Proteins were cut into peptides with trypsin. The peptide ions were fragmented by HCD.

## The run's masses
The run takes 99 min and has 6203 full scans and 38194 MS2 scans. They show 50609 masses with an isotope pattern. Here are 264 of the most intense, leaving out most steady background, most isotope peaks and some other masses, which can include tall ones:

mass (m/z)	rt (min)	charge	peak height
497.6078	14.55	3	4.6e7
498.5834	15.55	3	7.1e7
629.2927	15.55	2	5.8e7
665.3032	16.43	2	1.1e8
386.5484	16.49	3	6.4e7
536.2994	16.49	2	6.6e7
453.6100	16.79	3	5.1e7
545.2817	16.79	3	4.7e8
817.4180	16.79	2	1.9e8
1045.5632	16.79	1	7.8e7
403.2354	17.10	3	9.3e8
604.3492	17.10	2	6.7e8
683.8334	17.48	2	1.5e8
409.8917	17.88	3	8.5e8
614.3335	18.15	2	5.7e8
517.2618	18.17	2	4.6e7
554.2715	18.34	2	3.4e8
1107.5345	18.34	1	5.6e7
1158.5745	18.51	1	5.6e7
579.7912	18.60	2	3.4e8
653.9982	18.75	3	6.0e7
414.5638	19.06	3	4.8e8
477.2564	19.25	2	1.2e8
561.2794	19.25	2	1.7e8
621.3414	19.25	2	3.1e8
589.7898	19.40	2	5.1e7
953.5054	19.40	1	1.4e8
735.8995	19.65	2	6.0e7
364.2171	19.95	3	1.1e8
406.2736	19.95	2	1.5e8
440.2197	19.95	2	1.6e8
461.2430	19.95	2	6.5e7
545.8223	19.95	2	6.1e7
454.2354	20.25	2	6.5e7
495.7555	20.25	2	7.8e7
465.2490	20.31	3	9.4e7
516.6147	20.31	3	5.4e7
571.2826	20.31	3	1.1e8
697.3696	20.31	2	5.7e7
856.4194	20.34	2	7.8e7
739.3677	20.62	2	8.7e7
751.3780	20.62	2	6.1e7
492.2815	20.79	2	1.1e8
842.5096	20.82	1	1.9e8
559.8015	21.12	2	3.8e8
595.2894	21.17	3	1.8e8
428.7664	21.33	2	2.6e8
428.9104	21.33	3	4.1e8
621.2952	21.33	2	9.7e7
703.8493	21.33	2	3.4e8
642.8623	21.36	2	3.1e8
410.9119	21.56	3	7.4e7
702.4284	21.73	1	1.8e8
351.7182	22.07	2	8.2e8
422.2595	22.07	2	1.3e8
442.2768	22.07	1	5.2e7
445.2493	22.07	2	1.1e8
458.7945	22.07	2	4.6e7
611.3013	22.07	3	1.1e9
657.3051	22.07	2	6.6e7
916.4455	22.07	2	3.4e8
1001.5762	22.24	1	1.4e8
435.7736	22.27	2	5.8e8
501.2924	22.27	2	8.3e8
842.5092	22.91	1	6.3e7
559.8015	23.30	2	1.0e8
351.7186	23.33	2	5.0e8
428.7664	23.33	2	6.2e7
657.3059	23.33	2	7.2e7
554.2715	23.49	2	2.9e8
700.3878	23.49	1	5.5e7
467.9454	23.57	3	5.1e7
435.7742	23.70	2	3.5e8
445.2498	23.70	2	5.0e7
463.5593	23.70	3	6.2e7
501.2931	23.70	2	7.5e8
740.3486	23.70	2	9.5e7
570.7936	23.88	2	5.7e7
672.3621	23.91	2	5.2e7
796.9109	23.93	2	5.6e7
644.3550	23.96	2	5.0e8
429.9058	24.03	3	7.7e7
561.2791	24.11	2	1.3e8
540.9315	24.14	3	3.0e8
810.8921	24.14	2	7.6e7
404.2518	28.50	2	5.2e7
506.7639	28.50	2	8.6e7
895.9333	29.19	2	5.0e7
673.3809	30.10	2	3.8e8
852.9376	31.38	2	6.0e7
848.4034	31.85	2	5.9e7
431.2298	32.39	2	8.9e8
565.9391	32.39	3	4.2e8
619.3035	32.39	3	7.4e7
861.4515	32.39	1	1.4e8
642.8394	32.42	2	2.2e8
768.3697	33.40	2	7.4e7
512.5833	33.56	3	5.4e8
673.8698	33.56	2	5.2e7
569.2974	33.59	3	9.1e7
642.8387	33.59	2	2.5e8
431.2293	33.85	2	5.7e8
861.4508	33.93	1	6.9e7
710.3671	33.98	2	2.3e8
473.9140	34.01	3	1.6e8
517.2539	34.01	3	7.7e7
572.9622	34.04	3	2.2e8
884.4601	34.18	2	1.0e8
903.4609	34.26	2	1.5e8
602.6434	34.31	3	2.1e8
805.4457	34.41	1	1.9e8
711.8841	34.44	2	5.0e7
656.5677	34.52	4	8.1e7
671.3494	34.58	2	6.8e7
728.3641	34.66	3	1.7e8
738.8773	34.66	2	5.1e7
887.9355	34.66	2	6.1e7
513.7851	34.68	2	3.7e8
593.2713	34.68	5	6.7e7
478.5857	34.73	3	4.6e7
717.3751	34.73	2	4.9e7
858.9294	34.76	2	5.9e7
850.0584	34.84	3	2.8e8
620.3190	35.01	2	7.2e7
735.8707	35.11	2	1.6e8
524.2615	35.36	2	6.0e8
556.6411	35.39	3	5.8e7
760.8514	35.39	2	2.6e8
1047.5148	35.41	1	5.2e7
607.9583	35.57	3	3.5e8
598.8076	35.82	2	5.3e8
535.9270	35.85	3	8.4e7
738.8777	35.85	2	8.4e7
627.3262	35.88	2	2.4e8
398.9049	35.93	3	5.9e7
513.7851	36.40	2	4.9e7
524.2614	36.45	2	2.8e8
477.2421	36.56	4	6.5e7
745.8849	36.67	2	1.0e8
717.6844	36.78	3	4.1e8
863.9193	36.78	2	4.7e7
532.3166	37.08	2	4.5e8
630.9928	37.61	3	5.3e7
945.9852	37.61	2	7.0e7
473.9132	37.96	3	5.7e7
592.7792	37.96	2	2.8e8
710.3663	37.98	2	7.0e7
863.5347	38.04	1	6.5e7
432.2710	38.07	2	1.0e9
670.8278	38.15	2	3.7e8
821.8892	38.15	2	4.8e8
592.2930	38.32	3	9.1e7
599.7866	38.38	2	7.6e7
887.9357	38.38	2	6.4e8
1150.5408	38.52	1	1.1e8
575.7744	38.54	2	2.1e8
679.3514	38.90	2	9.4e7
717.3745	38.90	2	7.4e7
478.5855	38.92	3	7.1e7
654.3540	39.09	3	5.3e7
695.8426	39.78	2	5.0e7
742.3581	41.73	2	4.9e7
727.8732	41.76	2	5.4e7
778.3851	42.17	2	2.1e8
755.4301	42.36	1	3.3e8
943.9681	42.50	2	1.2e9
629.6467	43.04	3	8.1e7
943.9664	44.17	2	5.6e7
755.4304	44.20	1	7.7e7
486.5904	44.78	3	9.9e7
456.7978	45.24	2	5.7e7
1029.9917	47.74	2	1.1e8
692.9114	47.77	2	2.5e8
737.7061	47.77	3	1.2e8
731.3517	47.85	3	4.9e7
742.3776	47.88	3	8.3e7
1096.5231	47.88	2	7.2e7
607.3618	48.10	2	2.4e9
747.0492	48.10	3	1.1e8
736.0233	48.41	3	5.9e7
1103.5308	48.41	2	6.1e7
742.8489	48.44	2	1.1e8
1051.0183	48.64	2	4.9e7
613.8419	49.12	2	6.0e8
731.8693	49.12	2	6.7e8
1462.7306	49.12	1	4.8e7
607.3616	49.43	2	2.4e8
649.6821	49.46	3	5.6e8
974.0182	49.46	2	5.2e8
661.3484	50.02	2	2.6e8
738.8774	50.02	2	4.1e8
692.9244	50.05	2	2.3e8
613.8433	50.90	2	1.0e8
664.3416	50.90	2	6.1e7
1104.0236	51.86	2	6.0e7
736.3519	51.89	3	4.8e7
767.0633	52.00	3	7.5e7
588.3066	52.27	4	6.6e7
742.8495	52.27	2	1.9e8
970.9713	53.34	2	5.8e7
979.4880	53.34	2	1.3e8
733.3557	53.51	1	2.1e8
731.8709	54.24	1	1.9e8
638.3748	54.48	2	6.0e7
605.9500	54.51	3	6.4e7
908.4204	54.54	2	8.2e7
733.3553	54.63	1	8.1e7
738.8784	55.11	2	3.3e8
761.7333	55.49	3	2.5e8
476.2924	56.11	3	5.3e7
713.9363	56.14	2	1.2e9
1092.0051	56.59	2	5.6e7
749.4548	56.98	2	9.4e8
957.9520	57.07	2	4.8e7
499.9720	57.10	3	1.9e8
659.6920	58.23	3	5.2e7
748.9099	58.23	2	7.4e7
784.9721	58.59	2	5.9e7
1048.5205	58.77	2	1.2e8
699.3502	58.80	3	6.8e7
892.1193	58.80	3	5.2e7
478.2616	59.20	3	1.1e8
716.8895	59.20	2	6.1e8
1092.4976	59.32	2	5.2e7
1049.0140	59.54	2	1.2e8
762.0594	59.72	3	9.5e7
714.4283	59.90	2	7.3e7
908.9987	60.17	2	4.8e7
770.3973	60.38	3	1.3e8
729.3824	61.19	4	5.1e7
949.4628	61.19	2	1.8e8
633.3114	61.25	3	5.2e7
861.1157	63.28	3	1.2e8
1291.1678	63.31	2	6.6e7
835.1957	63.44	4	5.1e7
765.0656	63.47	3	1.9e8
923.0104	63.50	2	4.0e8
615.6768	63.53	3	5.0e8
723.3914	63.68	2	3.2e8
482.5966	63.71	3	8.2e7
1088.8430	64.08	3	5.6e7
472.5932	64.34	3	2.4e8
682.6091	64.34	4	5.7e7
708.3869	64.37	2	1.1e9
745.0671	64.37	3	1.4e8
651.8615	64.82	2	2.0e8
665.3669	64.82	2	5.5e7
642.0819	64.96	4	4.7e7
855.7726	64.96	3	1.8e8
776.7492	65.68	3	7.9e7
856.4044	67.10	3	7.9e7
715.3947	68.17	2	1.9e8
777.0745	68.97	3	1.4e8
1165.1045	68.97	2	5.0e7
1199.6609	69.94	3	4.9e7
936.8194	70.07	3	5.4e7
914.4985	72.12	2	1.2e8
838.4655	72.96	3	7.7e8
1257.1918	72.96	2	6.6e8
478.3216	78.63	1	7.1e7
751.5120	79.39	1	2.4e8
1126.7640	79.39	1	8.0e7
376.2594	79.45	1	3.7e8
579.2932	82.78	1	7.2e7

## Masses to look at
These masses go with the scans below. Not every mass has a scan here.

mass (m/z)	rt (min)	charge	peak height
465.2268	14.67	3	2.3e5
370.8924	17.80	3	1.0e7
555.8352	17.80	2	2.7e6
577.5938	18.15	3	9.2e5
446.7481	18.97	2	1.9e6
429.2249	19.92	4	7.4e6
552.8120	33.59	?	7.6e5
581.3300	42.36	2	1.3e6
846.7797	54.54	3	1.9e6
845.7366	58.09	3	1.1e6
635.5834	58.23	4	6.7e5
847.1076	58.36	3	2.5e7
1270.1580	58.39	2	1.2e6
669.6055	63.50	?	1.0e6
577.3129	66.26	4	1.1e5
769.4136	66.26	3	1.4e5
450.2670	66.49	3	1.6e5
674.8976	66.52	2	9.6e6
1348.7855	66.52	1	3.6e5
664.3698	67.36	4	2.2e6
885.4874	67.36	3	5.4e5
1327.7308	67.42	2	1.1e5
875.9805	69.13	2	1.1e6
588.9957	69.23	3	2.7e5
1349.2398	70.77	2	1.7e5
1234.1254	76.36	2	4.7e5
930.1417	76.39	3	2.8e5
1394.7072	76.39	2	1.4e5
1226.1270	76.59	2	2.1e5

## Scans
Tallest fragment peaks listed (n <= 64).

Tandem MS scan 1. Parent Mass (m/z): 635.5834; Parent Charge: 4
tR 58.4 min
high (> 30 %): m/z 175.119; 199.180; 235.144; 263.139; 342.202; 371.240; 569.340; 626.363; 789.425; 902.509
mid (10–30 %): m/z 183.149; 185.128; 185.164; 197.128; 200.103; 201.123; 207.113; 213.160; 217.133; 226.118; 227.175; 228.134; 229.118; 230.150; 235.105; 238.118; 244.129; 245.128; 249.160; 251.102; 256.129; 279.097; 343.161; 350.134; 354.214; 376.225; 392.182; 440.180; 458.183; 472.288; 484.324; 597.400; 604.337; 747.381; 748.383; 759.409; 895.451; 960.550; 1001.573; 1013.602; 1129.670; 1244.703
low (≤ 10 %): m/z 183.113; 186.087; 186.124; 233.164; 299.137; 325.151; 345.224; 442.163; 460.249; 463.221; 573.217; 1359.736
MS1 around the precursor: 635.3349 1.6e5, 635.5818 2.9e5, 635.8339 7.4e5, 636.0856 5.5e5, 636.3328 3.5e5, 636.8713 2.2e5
Sequence: YVLLDYAPGTSN(deam)DKVLYGPTPVR
Posterior probability: 85%
Lower-ranked matches: none found
Fragment annotation:
175.119	y1
185.164	internal-VL-CO
186.124	y3^2
197.128	internal-PV
199.180	internal-LL-CO
201.123	internal-LD-CO
213.160	internal-VL
226.118	internal-APG
227.175	internal-LL
228.134	y4-NH3^2
229.118	internal-LD
235.144	a2
238.118	internal-PGT-H2O
244.129	internal-DK
245.128	b2-H2O
251.102	internal-DY-CO
256.129	internal-PGT
263.139	b2
279.097	internal-DY
342.202	internal-LLD
343.161	internal-PGTS
350.134	internal-DYA
354.214	y3-NH3
371.240	y3
376.225	b3
392.182	internal-LDY
463.221	internal-LDYA
472.288	y4
569.340	y5
573.217	internal-PGTSN(deam)D
604.337	b5
626.363	y6
789.425	y7
902.509	y8
1001.573	y9
1129.670	y10
1244.703	y11
1359.736	y12

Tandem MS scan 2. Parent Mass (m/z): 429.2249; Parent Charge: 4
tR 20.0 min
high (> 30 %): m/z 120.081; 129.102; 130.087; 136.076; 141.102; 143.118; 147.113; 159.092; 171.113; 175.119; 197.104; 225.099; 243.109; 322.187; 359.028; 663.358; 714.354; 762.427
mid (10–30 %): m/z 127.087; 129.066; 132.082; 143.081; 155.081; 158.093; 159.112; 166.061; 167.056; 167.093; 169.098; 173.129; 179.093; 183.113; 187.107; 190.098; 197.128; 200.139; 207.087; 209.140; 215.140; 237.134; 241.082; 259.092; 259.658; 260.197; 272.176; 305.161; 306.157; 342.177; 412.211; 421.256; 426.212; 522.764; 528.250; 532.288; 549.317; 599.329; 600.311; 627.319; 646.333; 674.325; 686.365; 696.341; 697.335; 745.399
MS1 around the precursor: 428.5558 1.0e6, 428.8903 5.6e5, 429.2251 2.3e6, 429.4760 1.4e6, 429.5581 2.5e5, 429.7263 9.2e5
Sequence: TNDRAAVSHVNQVFR
Posterior probability: 90%
Lower-ranked matches: none found
Fragment annotation:
120.081	imm. F
158.093	y1-NH3
175.119	y1
305.161	y2-NH3
322.187	y2
342.177	internal-VNQ
421.256	y3
532.288	y4-NH3
549.317	y4
646.333	y5-NH3
663.358	y5
745.399	y6-NH3
762.427	y6

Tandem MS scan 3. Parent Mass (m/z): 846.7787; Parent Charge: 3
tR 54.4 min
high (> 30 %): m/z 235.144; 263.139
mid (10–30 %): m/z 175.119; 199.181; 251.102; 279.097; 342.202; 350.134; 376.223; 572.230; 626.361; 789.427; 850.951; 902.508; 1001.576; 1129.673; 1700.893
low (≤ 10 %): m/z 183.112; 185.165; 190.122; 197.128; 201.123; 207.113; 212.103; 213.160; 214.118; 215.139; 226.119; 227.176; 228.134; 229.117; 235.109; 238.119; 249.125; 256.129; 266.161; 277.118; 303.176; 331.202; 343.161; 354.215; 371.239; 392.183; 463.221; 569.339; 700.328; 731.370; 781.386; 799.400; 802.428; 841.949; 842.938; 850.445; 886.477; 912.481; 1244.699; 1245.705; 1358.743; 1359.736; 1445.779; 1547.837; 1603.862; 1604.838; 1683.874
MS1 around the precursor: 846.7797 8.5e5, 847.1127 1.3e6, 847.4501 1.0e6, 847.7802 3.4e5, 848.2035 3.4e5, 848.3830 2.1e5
Against scan 1, this peptide measures about 0.99 Da lighter. The peaks in common include scan 1's y3, y5, y6, y7, y8, y9, y10 and y11. Shifted by that mass: scan 1's y12 to 1358.743.
Sequence: YVLLDYAPGTSNDKVLYGPTPVR
Posterior probability: 99%
Lower-ranked matches: none found
Fragment annotation:
175.119	y1
185.165	internal-VL-CO
197.128	internal-PV
199.181	internal-LL-CO
201.123	internal-LD-CO
207.113	internal-YA-CO
213.160	internal-VL
226.119	internal-APG
227.176	internal-LL
228.134	y4-NH3^2
229.117	internal-LD
235.109	internal-YA
235.144	a2
238.119	internal-PGT-H2O
251.102	internal-DY-CO
256.129	internal-PGT
263.139	b2
279.097	internal-DY
342.202	internal-LLD
343.161	internal-PGTS
350.134	internal-DYA
354.215	y3-NH3
371.239	y3
376.223	b3
392.183	internal-LDY
463.221	internal-LDYA
569.339	y5
572.230	internal-PGTSND
626.361	y6
789.427	y7
802.428	y15^2
841.949	y16-H2O^2
850.951	y16^2
886.477	y17^2
902.508	y8
1001.576	y9
1129.673	y10
1244.699	y11
1245.705	y11 iso1
1358.743	y12
1359.736	y12 iso1
1445.779	y13
1683.874	y16-NH3
1700.893	y16

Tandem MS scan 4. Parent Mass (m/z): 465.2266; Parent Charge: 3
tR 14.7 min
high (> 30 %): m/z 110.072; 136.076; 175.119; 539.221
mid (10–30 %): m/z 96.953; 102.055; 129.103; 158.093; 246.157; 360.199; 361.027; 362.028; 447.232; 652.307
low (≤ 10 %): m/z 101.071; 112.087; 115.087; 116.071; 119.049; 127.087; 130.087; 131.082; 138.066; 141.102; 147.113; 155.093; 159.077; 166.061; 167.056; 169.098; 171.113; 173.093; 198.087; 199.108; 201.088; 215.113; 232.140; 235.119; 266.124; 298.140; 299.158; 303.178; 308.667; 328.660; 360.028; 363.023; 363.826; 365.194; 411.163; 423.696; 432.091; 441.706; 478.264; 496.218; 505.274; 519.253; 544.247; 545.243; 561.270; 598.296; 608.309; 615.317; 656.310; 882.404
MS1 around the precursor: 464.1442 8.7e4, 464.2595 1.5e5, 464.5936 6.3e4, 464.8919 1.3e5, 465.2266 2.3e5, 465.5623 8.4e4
Sequence: TPAELPEHGTDAR
Posterior probability: 98%
Lower-ranked matches: none found
Fragment annotation:
102.055	imm. E
110.072	imm. H
112.087	imm. R-NH3
158.093	y1-NH3
171.113	a2
175.119	y1
199.108	b2
246.157	y2
298.140	internal-PAE
328.660	y6^2
411.163	internal-HGTD
441.706	y8^2
519.253	y5
598.296	y11^2
656.310	y6
882.404	y8

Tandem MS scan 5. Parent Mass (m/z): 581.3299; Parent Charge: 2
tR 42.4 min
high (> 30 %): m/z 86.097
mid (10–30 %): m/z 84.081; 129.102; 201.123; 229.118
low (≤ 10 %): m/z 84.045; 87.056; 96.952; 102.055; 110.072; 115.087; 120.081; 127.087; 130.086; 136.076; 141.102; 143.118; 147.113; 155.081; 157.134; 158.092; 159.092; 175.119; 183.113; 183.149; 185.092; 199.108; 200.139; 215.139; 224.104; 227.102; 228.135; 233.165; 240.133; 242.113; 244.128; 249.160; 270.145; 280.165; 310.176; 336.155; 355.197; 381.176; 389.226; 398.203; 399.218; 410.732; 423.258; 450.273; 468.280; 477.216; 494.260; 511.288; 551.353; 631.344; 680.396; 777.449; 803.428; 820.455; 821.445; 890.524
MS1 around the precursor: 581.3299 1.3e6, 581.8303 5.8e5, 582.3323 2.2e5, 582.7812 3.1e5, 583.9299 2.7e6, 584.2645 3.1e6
Sequence: none found

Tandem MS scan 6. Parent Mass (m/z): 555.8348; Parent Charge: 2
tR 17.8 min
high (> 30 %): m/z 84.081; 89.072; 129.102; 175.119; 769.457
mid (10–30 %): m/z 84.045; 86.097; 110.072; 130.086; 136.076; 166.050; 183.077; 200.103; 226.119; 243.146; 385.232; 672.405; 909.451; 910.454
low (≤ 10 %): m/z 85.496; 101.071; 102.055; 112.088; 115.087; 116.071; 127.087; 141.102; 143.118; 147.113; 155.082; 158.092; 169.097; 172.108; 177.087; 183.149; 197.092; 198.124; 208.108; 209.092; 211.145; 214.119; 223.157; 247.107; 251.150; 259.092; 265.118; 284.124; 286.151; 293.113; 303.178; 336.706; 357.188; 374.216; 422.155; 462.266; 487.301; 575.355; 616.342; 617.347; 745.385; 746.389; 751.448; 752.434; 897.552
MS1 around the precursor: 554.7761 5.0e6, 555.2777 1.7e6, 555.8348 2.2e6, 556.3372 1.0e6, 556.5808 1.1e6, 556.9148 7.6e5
Sequence: VNKPPLSLSR
Posterior probability: 75%
Lower-ranked matches: VNKPPISLSR (prob. 20%)
Fragment annotation (best match):
84.081	imm. K-NH3
86.097	imm. L/I
112.088	imm. R-NH3
158.092	y1-NH3
175.119	y1
197.092	b2-NH3
214.119	b2
336.706	y6^2
385.232	y7^2
462.266	y4
575.355	y5
672.405	y6
751.448	y7-H2O
752.434	y7-NH3
769.457	y7
897.552	y8
Probably mixed in: AQYEEIAQR/2 at m/z 554.28, with b2 200.103, y2 303.178, y3 374.216, y4 487.301, y5 616.342, y6 745.385

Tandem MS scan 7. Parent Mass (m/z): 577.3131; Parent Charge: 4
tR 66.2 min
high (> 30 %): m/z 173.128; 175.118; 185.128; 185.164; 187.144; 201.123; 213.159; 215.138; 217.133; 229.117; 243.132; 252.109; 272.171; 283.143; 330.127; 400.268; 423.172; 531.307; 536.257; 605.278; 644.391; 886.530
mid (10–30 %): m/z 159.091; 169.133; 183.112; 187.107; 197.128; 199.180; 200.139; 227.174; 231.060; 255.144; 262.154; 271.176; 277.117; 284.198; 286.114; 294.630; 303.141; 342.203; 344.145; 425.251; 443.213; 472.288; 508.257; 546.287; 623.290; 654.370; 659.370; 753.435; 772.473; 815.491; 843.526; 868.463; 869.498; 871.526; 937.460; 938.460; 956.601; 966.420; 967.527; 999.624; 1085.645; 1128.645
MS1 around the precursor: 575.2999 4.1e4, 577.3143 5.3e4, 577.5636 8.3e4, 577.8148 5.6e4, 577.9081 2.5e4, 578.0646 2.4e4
Sequence: HNGNISLDDVIEIAK(carb)IMKPR
Posterior probability: 90%
Lower-ranked matches: none found
Fragment annotation:
175.118	y1
252.109	b2
255.144	y2-NH3
272.171	y2
286.114	internal-NGN
303.141	b6-H2O^2
330.127	internal-DDV
342.203	internal-VIE
344.145	internal-LDD
400.268	y3
423.172	b4
443.213	internal-LDDV
531.307	y4
536.257	b5
605.278	b6-H2O
623.290	b6
644.391	y5
815.491	y6
869.498	y7-NH3
886.530	y7
966.420	b9
1128.645	y9

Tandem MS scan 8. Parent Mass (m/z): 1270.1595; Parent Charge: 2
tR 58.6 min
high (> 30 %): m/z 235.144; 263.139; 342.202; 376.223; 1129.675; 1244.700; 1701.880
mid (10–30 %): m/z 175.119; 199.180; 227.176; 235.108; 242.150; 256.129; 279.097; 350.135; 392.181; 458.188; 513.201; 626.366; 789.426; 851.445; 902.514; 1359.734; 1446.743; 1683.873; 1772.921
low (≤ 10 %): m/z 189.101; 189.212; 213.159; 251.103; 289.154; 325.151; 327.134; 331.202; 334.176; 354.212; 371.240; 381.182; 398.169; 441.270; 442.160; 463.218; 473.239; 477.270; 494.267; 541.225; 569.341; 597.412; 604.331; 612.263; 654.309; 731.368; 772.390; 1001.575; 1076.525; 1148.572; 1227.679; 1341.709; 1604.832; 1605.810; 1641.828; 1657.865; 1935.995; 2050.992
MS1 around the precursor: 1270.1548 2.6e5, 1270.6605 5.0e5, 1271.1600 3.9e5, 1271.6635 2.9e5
Same neutral mass as scan 1, in a different charge state and at about the same time. Shared peaks include scan 1's y5, y6, y7, y8, y9, y10, y11 and y12.
Sequence: YVLLDYAPGTSN(deam)DKVLYGPTPVR
Posterior probability: 99%
Lower-ranked matches: none found
Fragment annotation:
175.119	y1
199.180	internal-LL-CO
213.159	internal-VL
227.176	internal-LL
235.108	internal-YA
235.144	a2
251.103	internal-DY-CO
256.129	internal-PGT
263.139	b2
279.097	internal-DY
334.176	internal-LYG
342.202	internal-LLD
350.135	internal-DYA
354.212	y3-NH3
371.240	y3
376.223	b3
392.181	internal-LDY
441.270	internal-VLLD
458.188	internal-PGTSN(deam)
463.218	internal-LDYA
569.341	y5
604.331	b5
626.366	y6
772.390	y7-NH3
789.426	y7
851.445	y16^2
902.514	y8
1001.575	y9
1076.525	b20-NH3^2
1129.675	y10
1227.679	y11-NH3
1244.700	y11
1341.709	y12-H2O
1359.734	y12
1446.743	y13
1604.832	y15
1683.873	y16-H2O
1701.880	y16
1772.921	y17
1935.995	y18
2050.992	y19

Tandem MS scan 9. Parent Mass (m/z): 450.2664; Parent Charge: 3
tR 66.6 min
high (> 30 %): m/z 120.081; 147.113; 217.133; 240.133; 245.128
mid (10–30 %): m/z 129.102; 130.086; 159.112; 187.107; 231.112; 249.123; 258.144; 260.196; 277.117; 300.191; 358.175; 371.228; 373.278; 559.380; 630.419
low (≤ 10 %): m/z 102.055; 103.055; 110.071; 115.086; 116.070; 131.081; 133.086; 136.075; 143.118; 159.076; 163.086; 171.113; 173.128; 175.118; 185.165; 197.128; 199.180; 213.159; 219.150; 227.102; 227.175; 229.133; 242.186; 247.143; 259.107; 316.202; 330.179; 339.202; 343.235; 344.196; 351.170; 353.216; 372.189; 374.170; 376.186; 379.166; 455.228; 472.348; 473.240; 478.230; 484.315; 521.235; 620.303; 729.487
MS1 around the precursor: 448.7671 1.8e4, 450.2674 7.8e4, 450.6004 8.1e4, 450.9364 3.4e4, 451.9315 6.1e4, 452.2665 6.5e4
Sequence: EFVPFVASVLIK
Posterior probability: 99%
Lower-ranked matches: none found
Fragment annotation:
102.055	a1
120.081	imm. F
129.102	y1-H2O
130.086	y1-NH3
131.081	internal-AS-CO
143.118	internal-VA-CO
147.113	y1
159.076	internal-AS
159.112	internal-SV-CO
171.113	internal-VA
185.165	internal-VL-CO
187.107	internal-SV
197.128	internal-VP
199.180	internal-LI-CO
213.159	internal-VL
217.133	internal-PF-CO
219.150	internal-FV-CO
227.175	internal-LI
240.133	internal-VAS-H2O
242.186	y2-H2O
245.128	internal-PF
247.143	internal-FV
249.123	a2
258.144	internal-VAS
259.107	b2-H2O
260.196	y2
277.117	b2
300.191	internal-SVL
344.196	internal-FVP
358.175	b3-H2O
371.228	internal-ASVL
373.278	y3
376.186	b3
455.228	b4-H2O
472.348	y4
473.240	b4
559.380	y5
620.303	b5
630.419	y6
729.487	y7

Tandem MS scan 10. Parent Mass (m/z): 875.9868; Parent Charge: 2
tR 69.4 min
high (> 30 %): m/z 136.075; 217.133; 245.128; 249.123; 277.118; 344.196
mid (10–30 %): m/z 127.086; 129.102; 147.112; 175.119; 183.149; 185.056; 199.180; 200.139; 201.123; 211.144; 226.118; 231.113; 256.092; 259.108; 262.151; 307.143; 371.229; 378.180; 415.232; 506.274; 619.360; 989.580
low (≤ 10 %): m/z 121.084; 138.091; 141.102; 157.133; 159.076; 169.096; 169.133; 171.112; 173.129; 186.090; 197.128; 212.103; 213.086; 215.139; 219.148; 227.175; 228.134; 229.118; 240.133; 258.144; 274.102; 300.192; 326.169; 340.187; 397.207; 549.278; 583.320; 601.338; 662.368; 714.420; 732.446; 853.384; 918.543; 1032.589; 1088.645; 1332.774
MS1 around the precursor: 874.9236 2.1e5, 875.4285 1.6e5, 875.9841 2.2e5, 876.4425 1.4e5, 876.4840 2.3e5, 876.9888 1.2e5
Sequence: none found

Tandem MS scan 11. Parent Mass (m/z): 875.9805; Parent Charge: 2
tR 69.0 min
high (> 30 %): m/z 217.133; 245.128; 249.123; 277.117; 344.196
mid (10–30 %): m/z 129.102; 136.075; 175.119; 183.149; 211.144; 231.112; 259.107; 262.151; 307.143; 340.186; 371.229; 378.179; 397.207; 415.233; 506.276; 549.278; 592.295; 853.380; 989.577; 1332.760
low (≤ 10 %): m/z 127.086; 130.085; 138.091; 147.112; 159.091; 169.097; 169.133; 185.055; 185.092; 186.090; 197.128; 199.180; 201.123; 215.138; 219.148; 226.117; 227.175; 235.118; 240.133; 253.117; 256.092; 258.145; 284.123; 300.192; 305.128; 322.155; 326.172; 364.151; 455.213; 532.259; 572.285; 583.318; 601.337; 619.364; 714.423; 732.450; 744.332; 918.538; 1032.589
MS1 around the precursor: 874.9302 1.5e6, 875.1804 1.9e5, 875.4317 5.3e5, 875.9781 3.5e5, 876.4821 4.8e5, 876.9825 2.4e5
Sequence: no confident match

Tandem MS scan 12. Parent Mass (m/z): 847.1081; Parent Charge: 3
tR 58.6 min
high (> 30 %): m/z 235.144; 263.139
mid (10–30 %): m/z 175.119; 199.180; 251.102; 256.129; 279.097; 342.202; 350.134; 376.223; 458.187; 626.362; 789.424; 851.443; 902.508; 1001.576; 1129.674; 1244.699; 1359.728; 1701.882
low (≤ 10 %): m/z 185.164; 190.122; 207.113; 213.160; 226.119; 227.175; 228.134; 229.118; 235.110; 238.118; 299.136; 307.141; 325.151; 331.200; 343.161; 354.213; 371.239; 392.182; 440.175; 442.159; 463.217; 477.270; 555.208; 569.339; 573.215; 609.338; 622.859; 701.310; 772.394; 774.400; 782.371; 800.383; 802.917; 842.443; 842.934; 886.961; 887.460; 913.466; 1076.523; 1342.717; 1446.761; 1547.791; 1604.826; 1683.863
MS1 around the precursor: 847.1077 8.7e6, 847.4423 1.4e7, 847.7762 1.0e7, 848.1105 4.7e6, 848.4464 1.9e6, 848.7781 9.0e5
The same neutral mass as scan 8, at another charge and at about the same time. Recurring here: that scan's y9, y10, y11, y12, y13, y15, y16 and y16^2.
Sequence: YVLLDYAPGTSN(deam)DKVLYGPTPVR
Posterior probability: 99%
Lower-ranked matches: none found
Fragment annotation:
175.119	y1
185.164	internal-VL-CO
199.180	internal-LL-CO
213.160	internal-VL
226.119	internal-APG
227.175	internal-LL
228.134	y4-NH3^2
229.118	internal-LD
235.144	a2
238.118	internal-PGT-H2O
251.102	internal-DY-CO
256.129	internal-PGT
263.139	b2
279.097	internal-DY
342.202	internal-LLD
343.161	internal-PGTS
350.134	internal-DYA
354.213	y3-NH3
371.239	y3
376.223	b3
392.182	internal-LDY
458.187	internal-PGTSN(deam)
463.217	internal-LDYA
569.339	y5
573.215	internal-PGTSN(deam)D
609.338	y6-NH3
626.362	y6
772.394	y7-NH3
774.400	y14^2
789.424	y7
802.917	y15^2
842.443	y16-H2O^2
842.934	y16-NH3^2
851.443	y16^2
886.961	y17^2
887.460	y17^2 iso1
902.508	y8
1001.576	y9
1076.523	b20-NH3^2
1129.674	y10
1244.699	y11
1359.728	y12
1446.761	y13
1547.791	y14
1604.826	y15
1683.863	y16-H2O
1701.882	y16

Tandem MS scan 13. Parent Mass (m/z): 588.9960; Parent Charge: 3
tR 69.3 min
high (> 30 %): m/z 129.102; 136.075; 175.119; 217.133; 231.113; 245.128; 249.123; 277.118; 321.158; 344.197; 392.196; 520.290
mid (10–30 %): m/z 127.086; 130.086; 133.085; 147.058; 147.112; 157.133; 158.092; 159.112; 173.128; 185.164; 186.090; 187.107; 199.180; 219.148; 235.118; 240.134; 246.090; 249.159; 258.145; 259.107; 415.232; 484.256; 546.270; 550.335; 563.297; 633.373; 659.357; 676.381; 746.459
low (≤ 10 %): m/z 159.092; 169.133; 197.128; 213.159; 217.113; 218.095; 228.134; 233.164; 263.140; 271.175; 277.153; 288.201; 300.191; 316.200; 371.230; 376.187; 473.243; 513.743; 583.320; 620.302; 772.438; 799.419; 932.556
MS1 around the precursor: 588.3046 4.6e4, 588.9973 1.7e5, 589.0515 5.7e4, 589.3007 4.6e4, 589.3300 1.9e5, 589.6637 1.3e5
Compared with scan 9, this peptide measures about 416.19 Da heavier. Recurring here: that scan's b2, b3, b4, b5 and y1. Shifted by that mass: that scan's y2 to 676.381 (y5 here).
Sequence: EFVPFVASVLIK(cam)AC(cam)K
Posterior probability: 75%
Lower-ranked matches: none found
Fragment annotation:
129.102	y1-H2O
130.086	y1-NH3
147.112	y1
240.134	internal-VAS-H2O
249.123	a2
258.145	internal-VAS
259.107	b2-H2O
277.118	b2
300.191	internal-SVL
344.197	internal-FVP
371.230	internal-ASVL
376.187	b3
415.232	internal-PFVA
473.243	b4
546.270	y4-NH3
563.297	y4
583.320	p-NH3^3
620.302	b5
659.357	y5-NH3
676.381	y5
772.438	y6-NH3

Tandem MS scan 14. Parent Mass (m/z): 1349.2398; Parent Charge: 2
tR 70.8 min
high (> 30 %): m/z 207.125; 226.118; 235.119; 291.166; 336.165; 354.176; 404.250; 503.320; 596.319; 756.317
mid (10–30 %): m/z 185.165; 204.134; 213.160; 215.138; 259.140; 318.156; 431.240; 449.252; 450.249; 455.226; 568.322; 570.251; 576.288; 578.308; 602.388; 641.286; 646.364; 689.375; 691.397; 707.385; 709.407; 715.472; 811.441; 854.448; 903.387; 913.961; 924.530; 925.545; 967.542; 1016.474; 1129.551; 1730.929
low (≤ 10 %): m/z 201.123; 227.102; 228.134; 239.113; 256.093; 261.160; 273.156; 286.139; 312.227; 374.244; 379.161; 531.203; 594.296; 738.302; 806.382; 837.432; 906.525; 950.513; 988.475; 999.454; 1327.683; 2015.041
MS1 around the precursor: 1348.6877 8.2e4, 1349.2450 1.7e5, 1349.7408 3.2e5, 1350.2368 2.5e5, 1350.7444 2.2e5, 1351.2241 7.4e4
Sequence: SK(carb)PHTIFLPQQTDADFILVVLSGK
Posterior probability: 85%
Lower-ranked matches: none found
Fragment annotation:
204.134	y2
259.140	b2
273.156	y3-H2O
291.166	y3
312.227	internal-LVV
318.156	internal-PHT-H2O
336.165	internal-PHT
354.176	internal-PQQ
374.244	internal-IFL
404.250	y4
449.252	internal-PHTI
455.226	internal-PQQT
503.320	y5
570.251	internal-PQQTD
576.288	b5-H2O
594.296	b5
596.319	internal-PHTIF
602.388	y6
641.286	internal-PQQTDA
707.385	b6
709.407	internal-PHTIFL
715.472	y7
837.432	b7-NH3
854.448	b7
950.513	b8-NH3
967.542	b8
1730.929	y16

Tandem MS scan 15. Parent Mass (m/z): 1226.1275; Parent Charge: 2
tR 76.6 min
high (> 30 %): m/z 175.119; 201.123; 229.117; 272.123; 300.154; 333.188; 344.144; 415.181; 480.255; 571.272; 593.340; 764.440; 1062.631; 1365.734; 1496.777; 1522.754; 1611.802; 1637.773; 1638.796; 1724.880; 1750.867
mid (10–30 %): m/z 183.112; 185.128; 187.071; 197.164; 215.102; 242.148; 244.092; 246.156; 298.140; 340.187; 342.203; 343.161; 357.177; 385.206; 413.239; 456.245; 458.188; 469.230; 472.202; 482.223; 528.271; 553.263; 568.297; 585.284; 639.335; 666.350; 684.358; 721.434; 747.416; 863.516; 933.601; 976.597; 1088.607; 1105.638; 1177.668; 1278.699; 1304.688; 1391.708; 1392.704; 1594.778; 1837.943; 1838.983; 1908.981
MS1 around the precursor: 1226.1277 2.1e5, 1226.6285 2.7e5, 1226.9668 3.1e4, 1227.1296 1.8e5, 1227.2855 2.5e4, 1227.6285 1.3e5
Sequence: unassigned

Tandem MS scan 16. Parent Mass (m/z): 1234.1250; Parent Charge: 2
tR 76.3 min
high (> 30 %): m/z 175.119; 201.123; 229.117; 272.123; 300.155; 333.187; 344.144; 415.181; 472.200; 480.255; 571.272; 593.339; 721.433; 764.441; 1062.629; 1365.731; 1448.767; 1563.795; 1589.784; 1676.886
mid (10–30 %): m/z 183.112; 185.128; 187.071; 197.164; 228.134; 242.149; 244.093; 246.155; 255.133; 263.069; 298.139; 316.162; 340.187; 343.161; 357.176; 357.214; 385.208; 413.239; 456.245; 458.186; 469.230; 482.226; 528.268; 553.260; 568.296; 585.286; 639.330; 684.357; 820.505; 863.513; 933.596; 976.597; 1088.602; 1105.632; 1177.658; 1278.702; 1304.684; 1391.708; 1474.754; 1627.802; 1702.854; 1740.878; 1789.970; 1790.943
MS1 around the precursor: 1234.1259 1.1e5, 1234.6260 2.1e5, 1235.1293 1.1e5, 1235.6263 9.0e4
Sequence: unknown

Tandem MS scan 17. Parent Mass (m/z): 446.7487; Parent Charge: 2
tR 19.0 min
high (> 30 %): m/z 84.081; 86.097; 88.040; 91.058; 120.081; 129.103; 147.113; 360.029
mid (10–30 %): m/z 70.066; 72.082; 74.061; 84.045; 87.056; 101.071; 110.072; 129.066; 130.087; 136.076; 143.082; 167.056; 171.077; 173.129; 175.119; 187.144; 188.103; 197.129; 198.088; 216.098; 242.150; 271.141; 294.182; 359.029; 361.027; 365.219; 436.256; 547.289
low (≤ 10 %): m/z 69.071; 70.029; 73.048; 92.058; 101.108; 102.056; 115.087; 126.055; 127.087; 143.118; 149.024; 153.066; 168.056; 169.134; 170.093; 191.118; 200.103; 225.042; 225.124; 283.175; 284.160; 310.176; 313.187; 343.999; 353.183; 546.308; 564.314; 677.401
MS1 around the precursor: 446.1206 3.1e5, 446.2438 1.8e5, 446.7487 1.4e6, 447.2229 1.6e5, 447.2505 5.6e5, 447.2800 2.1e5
Sequence: NTIQAAFK
Posterior probability: 99%
Lower-ranked matches: none found
Fragment annotation:
74.061	imm. T
84.045	imm. Q-NH3
84.081	imm. K-NH3
86.097	imm. L/I
87.056	a1
101.071	imm. Q
101.108	imm. K
120.081	imm. F
129.103	y1-H2O
130.087	y1-NH3
147.113	y1
188.103	a2
198.088	b2-H2O
216.098	b2
271.141	internal-QAA
294.182	y2
313.187	internal-IQA
365.219	y3
436.256	y4
547.289	y5-NH3
564.314	y5
677.401	y6

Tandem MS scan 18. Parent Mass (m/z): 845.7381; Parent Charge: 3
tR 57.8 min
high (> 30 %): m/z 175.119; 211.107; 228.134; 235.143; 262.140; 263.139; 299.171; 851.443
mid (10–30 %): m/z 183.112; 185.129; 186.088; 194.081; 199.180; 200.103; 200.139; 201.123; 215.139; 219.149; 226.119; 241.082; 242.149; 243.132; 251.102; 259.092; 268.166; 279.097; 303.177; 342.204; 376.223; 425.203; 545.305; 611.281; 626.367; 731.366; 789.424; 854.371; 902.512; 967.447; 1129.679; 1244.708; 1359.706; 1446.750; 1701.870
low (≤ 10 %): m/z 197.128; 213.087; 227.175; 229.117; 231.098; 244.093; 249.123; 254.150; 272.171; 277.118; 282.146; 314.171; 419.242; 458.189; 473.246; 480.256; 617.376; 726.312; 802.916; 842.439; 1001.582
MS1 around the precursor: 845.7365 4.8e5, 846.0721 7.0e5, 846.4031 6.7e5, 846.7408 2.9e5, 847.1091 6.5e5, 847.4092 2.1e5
Sequence: VQALEEANNDLENKIQDWYDK
Posterior probability: 90%
Lower-ranked matches: none found
Fragment annotation:
200.139	a2
211.107	b2-NH3
228.134	b2
262.140	y2
282.146	b3-NH3
299.171	b3
314.171	internal-ALE
425.203	y3
611.281	y4
726.312	y5
854.371	y6
967.447	y7

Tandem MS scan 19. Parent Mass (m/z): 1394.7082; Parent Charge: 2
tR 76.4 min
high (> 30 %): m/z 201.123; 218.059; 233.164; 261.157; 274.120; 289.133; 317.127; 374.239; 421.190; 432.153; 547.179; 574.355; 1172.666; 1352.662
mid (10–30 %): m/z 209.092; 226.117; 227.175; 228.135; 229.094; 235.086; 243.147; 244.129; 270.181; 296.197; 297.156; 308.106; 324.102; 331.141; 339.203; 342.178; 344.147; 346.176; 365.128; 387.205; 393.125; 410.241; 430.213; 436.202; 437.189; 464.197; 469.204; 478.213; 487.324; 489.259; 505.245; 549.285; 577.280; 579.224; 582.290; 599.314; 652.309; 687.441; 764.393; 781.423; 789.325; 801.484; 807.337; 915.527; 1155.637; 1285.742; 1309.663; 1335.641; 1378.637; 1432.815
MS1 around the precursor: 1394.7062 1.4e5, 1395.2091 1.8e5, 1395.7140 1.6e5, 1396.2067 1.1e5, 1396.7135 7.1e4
Sequence: LFC(cam)GVDDIYC(cam)LFLGSLNNLSLLNK
Posterior probability: 99%
Lower-ranked matches: none found
Fragment annotation:
233.164	a2
243.147	b2-H2O
244.129	y2-NH3
261.157	b2
317.127	internal-C(cam)GV
342.178	internal-LNN
344.147	internal-DDI
365.128	internal-FC(cam)G
374.239	y3
421.190	b3
432.153	internal-C(cam)GVD
464.197	internal-FC(cam)GV
478.213	b4
487.324	y4
549.285	a5
574.355	y5
577.280	b5
687.441	y6
789.325	b7-H2O
801.484	y7
807.337	b7
915.527	y8
1155.637	y11-NH3
1172.666	y11
1285.742	y12
1432.815	y13

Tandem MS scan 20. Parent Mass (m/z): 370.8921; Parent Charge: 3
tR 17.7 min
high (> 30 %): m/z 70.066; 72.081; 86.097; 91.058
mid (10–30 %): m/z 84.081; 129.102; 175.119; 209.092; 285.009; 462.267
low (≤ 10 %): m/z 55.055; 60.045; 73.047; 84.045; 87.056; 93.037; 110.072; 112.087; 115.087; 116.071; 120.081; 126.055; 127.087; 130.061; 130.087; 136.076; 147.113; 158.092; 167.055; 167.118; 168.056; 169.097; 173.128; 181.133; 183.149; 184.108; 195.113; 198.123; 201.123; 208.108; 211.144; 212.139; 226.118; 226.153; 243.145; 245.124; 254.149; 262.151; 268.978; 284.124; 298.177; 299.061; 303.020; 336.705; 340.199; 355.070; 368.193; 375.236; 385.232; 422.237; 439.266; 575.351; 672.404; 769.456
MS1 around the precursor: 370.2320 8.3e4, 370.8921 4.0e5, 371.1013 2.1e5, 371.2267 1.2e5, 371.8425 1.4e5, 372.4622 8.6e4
Sequence: VNKPPLSLSR
Posterior probability: 75%
Lower-ranked matches: VNKPPISLSR (prob. 20%)
Fragment annotation (best match):
60.045	imm. S
70.066	imm. P
72.081	imm. V
84.081	imm. K-NH3
86.097	imm. L/I
87.056	imm. N
112.087	imm. R-NH3
158.092	y1-NH3
167.118	internal-PP-CO
173.128	internal-LS-CO
175.119	y1
183.149	internal-PL-CO
195.113	internal-PP
201.123	internal-LS
211.144	internal-PL
226.153	internal-KP
243.145	internal-NK
245.124	y2-NH3
262.151	y2
298.177	internal-PLS
336.705	y6^2
340.199	internal-NKP
375.236	y3
385.232	y7^2
422.237	b4-NH3
439.266	b4
462.267	y4
575.351	y5
672.404	y6
769.456	y7

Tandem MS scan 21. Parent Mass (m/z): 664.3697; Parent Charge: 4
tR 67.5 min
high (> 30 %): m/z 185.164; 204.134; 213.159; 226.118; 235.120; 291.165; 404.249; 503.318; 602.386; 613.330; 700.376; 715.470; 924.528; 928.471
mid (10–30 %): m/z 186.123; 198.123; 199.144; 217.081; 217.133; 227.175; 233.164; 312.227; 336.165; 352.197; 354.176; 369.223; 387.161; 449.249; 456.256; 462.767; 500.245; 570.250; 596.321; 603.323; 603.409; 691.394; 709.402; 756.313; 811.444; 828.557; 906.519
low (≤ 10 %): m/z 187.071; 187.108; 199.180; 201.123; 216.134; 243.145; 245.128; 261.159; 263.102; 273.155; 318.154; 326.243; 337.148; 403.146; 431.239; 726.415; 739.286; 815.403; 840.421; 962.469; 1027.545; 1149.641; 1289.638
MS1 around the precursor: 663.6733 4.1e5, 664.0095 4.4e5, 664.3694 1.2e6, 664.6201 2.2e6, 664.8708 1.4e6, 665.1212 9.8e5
Relative to scan 14, this peptide measures about 43.02 Da lighter. The peaks in common include scan 14's y2, y3, y4, y5, y6 and y7. Moved by the same mass: that scan's b7 to 811.444, b8 to 924.528.
Sequence: SKPHTIFLPQQTDADFILVVLSGK
Posterior probability: 99%
Lower-ranked matches: none found
Fragment annotation:
186.123	y2-H2O
187.108	y2-NH3
198.123	b2-H2O
204.134	y2
216.134	b2
273.155	y3-H2O
291.165	y3
312.227	internal-LVV
318.154	internal-PHT-H2O
326.243	internal-ILV
336.165	internal-PHT
352.197	internal-HTI
354.176	internal-PQQ
403.146	internal-TDAD
404.249	y4
449.249	internal-PHTI
462.767	b8^2
503.318	y5
570.250	internal-PQQTD
596.321	internal-PHTIF
602.386	y6
709.402	internal-PHTIFL
715.470	y7
811.444	b7
828.557	y8
840.421	b15^2
906.519	b8-H2O
924.528	b8
1149.641	b10
Probably mixed in: RDDLLLSDVFDPFSPPR/3 at m/z 663.67, with y3 369.223, b3 387.161, y4 456.256, b4 500.245, y5 603.323, b5 613.330, y6 700.376, b6 726.415, y7 815.403, b8 928.471, y8 962.469, b9 1027.545, b11 1289.638

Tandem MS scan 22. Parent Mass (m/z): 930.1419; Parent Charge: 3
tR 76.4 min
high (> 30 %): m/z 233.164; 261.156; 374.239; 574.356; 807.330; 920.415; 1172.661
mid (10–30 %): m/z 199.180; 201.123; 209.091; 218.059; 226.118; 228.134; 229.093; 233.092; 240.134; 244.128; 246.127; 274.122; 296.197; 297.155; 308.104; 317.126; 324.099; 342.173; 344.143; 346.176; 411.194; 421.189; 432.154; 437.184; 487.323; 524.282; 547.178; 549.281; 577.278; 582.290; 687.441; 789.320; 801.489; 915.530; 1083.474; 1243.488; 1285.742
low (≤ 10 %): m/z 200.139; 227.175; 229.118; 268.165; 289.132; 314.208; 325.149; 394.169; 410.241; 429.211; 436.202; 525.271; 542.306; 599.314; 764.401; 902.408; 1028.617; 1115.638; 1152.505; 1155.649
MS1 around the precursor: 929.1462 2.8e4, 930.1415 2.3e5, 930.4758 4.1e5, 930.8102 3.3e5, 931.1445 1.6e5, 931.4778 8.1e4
The same neutral mass as scan 19, in a different charge state and at about the same time. Recurring here: that scan's y3, y4, y5, y6, y7, y8, y11 and y12.
Sequence: LFC(cam)GVDDIYC(cam)LFLGSLNNLSLLNK
Posterior probability: 99%
Lower-ranked matches: none found
Fragment annotation:
199.180	internal-LL-CO
200.139	internal-LN-CO
201.123	internal-SL
218.059	internal-C(cam)G
227.175	internal-LL
228.134	internal-LN
229.093	internal-NN
229.118	internal-DI
233.164	a2
244.128	y2-NH3
246.127	internal-C(cam)L-CO
261.156	b2
274.122	internal-C(cam)L
296.197	internal-LSL-H2O
308.104	internal-FC(cam)
314.208	internal-LSL
317.126	internal-C(cam)GV
324.099	internal-YC(cam)
342.173	internal-LNN
344.143	internal-DDI
374.239	y3
421.189	b3
429.211	internal-SLNN
432.154	internal-C(cam)GVD
437.184	internal-IYC(cam)
487.323	y4
549.281	a5
574.356	y5
577.278	b5
687.441	y6
789.320	b7-H2O
801.489	y7
807.330	b7
902.408	b8-H2O
915.530	y8
920.415	b8
1028.617	y9
1083.474	b9
1115.638	y10
1155.649	y11-NH3
1172.661	y11
1285.742	y12

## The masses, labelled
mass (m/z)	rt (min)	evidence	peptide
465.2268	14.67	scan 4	TPAELPEHGTDAR
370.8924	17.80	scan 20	VNKPPLSLSR (I or L uncertain)
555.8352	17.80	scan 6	VNKPPLSLSR (I or L uncertain)
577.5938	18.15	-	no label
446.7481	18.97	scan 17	NTIQAAFK
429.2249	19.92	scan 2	TNDRAAVSHVNQVFR
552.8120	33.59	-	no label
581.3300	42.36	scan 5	no label
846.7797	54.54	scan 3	YVLLDYAPGTSNDKVLYGPTPVR
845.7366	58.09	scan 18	VQALEEANNDLENKIQDWYDK
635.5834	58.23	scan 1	YVLLDYAPGTSN(deam)DKVLYGPTPVR
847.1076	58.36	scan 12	YVLLDYAPGTSN(deam)DKVLYGPTPVR
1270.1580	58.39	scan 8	YVLLDYAPGTSN(deam)DKVLYGPTPVR
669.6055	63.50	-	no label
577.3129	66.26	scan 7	HNGNISLDDVIEIAK(carb)IMKPR
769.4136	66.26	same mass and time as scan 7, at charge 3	HNGNISLDDVIEIAK(carb)IMKPR
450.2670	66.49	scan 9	EFVPFVASVLIK
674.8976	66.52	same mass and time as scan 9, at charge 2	EFVPFVASVLIK
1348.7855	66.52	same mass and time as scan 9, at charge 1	EFVPFVASVLIK
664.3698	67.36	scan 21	SKPHTIFLPQQTDADFILVVLSGK
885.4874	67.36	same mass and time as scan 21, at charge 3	SKPHTIFLPQQTDADFILVVLSGK
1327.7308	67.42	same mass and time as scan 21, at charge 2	SKPHTIFLPQQTDADFILVVLSGK
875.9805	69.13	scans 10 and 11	no label
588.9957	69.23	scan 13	EFVPFVASVLIK(cam)AC(cam)K (uncertain)
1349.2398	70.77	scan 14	SK(carb)PHTIFLPQQTDADFILVVLSGK
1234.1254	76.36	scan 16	no label
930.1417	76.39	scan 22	LFC(cam)GVDDIYC(cam)LFLGSLNNLSLLNK
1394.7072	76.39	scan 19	LFC(cam)GVDDIYC(cam)LFLGSLNNLSLLNK
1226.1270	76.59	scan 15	no label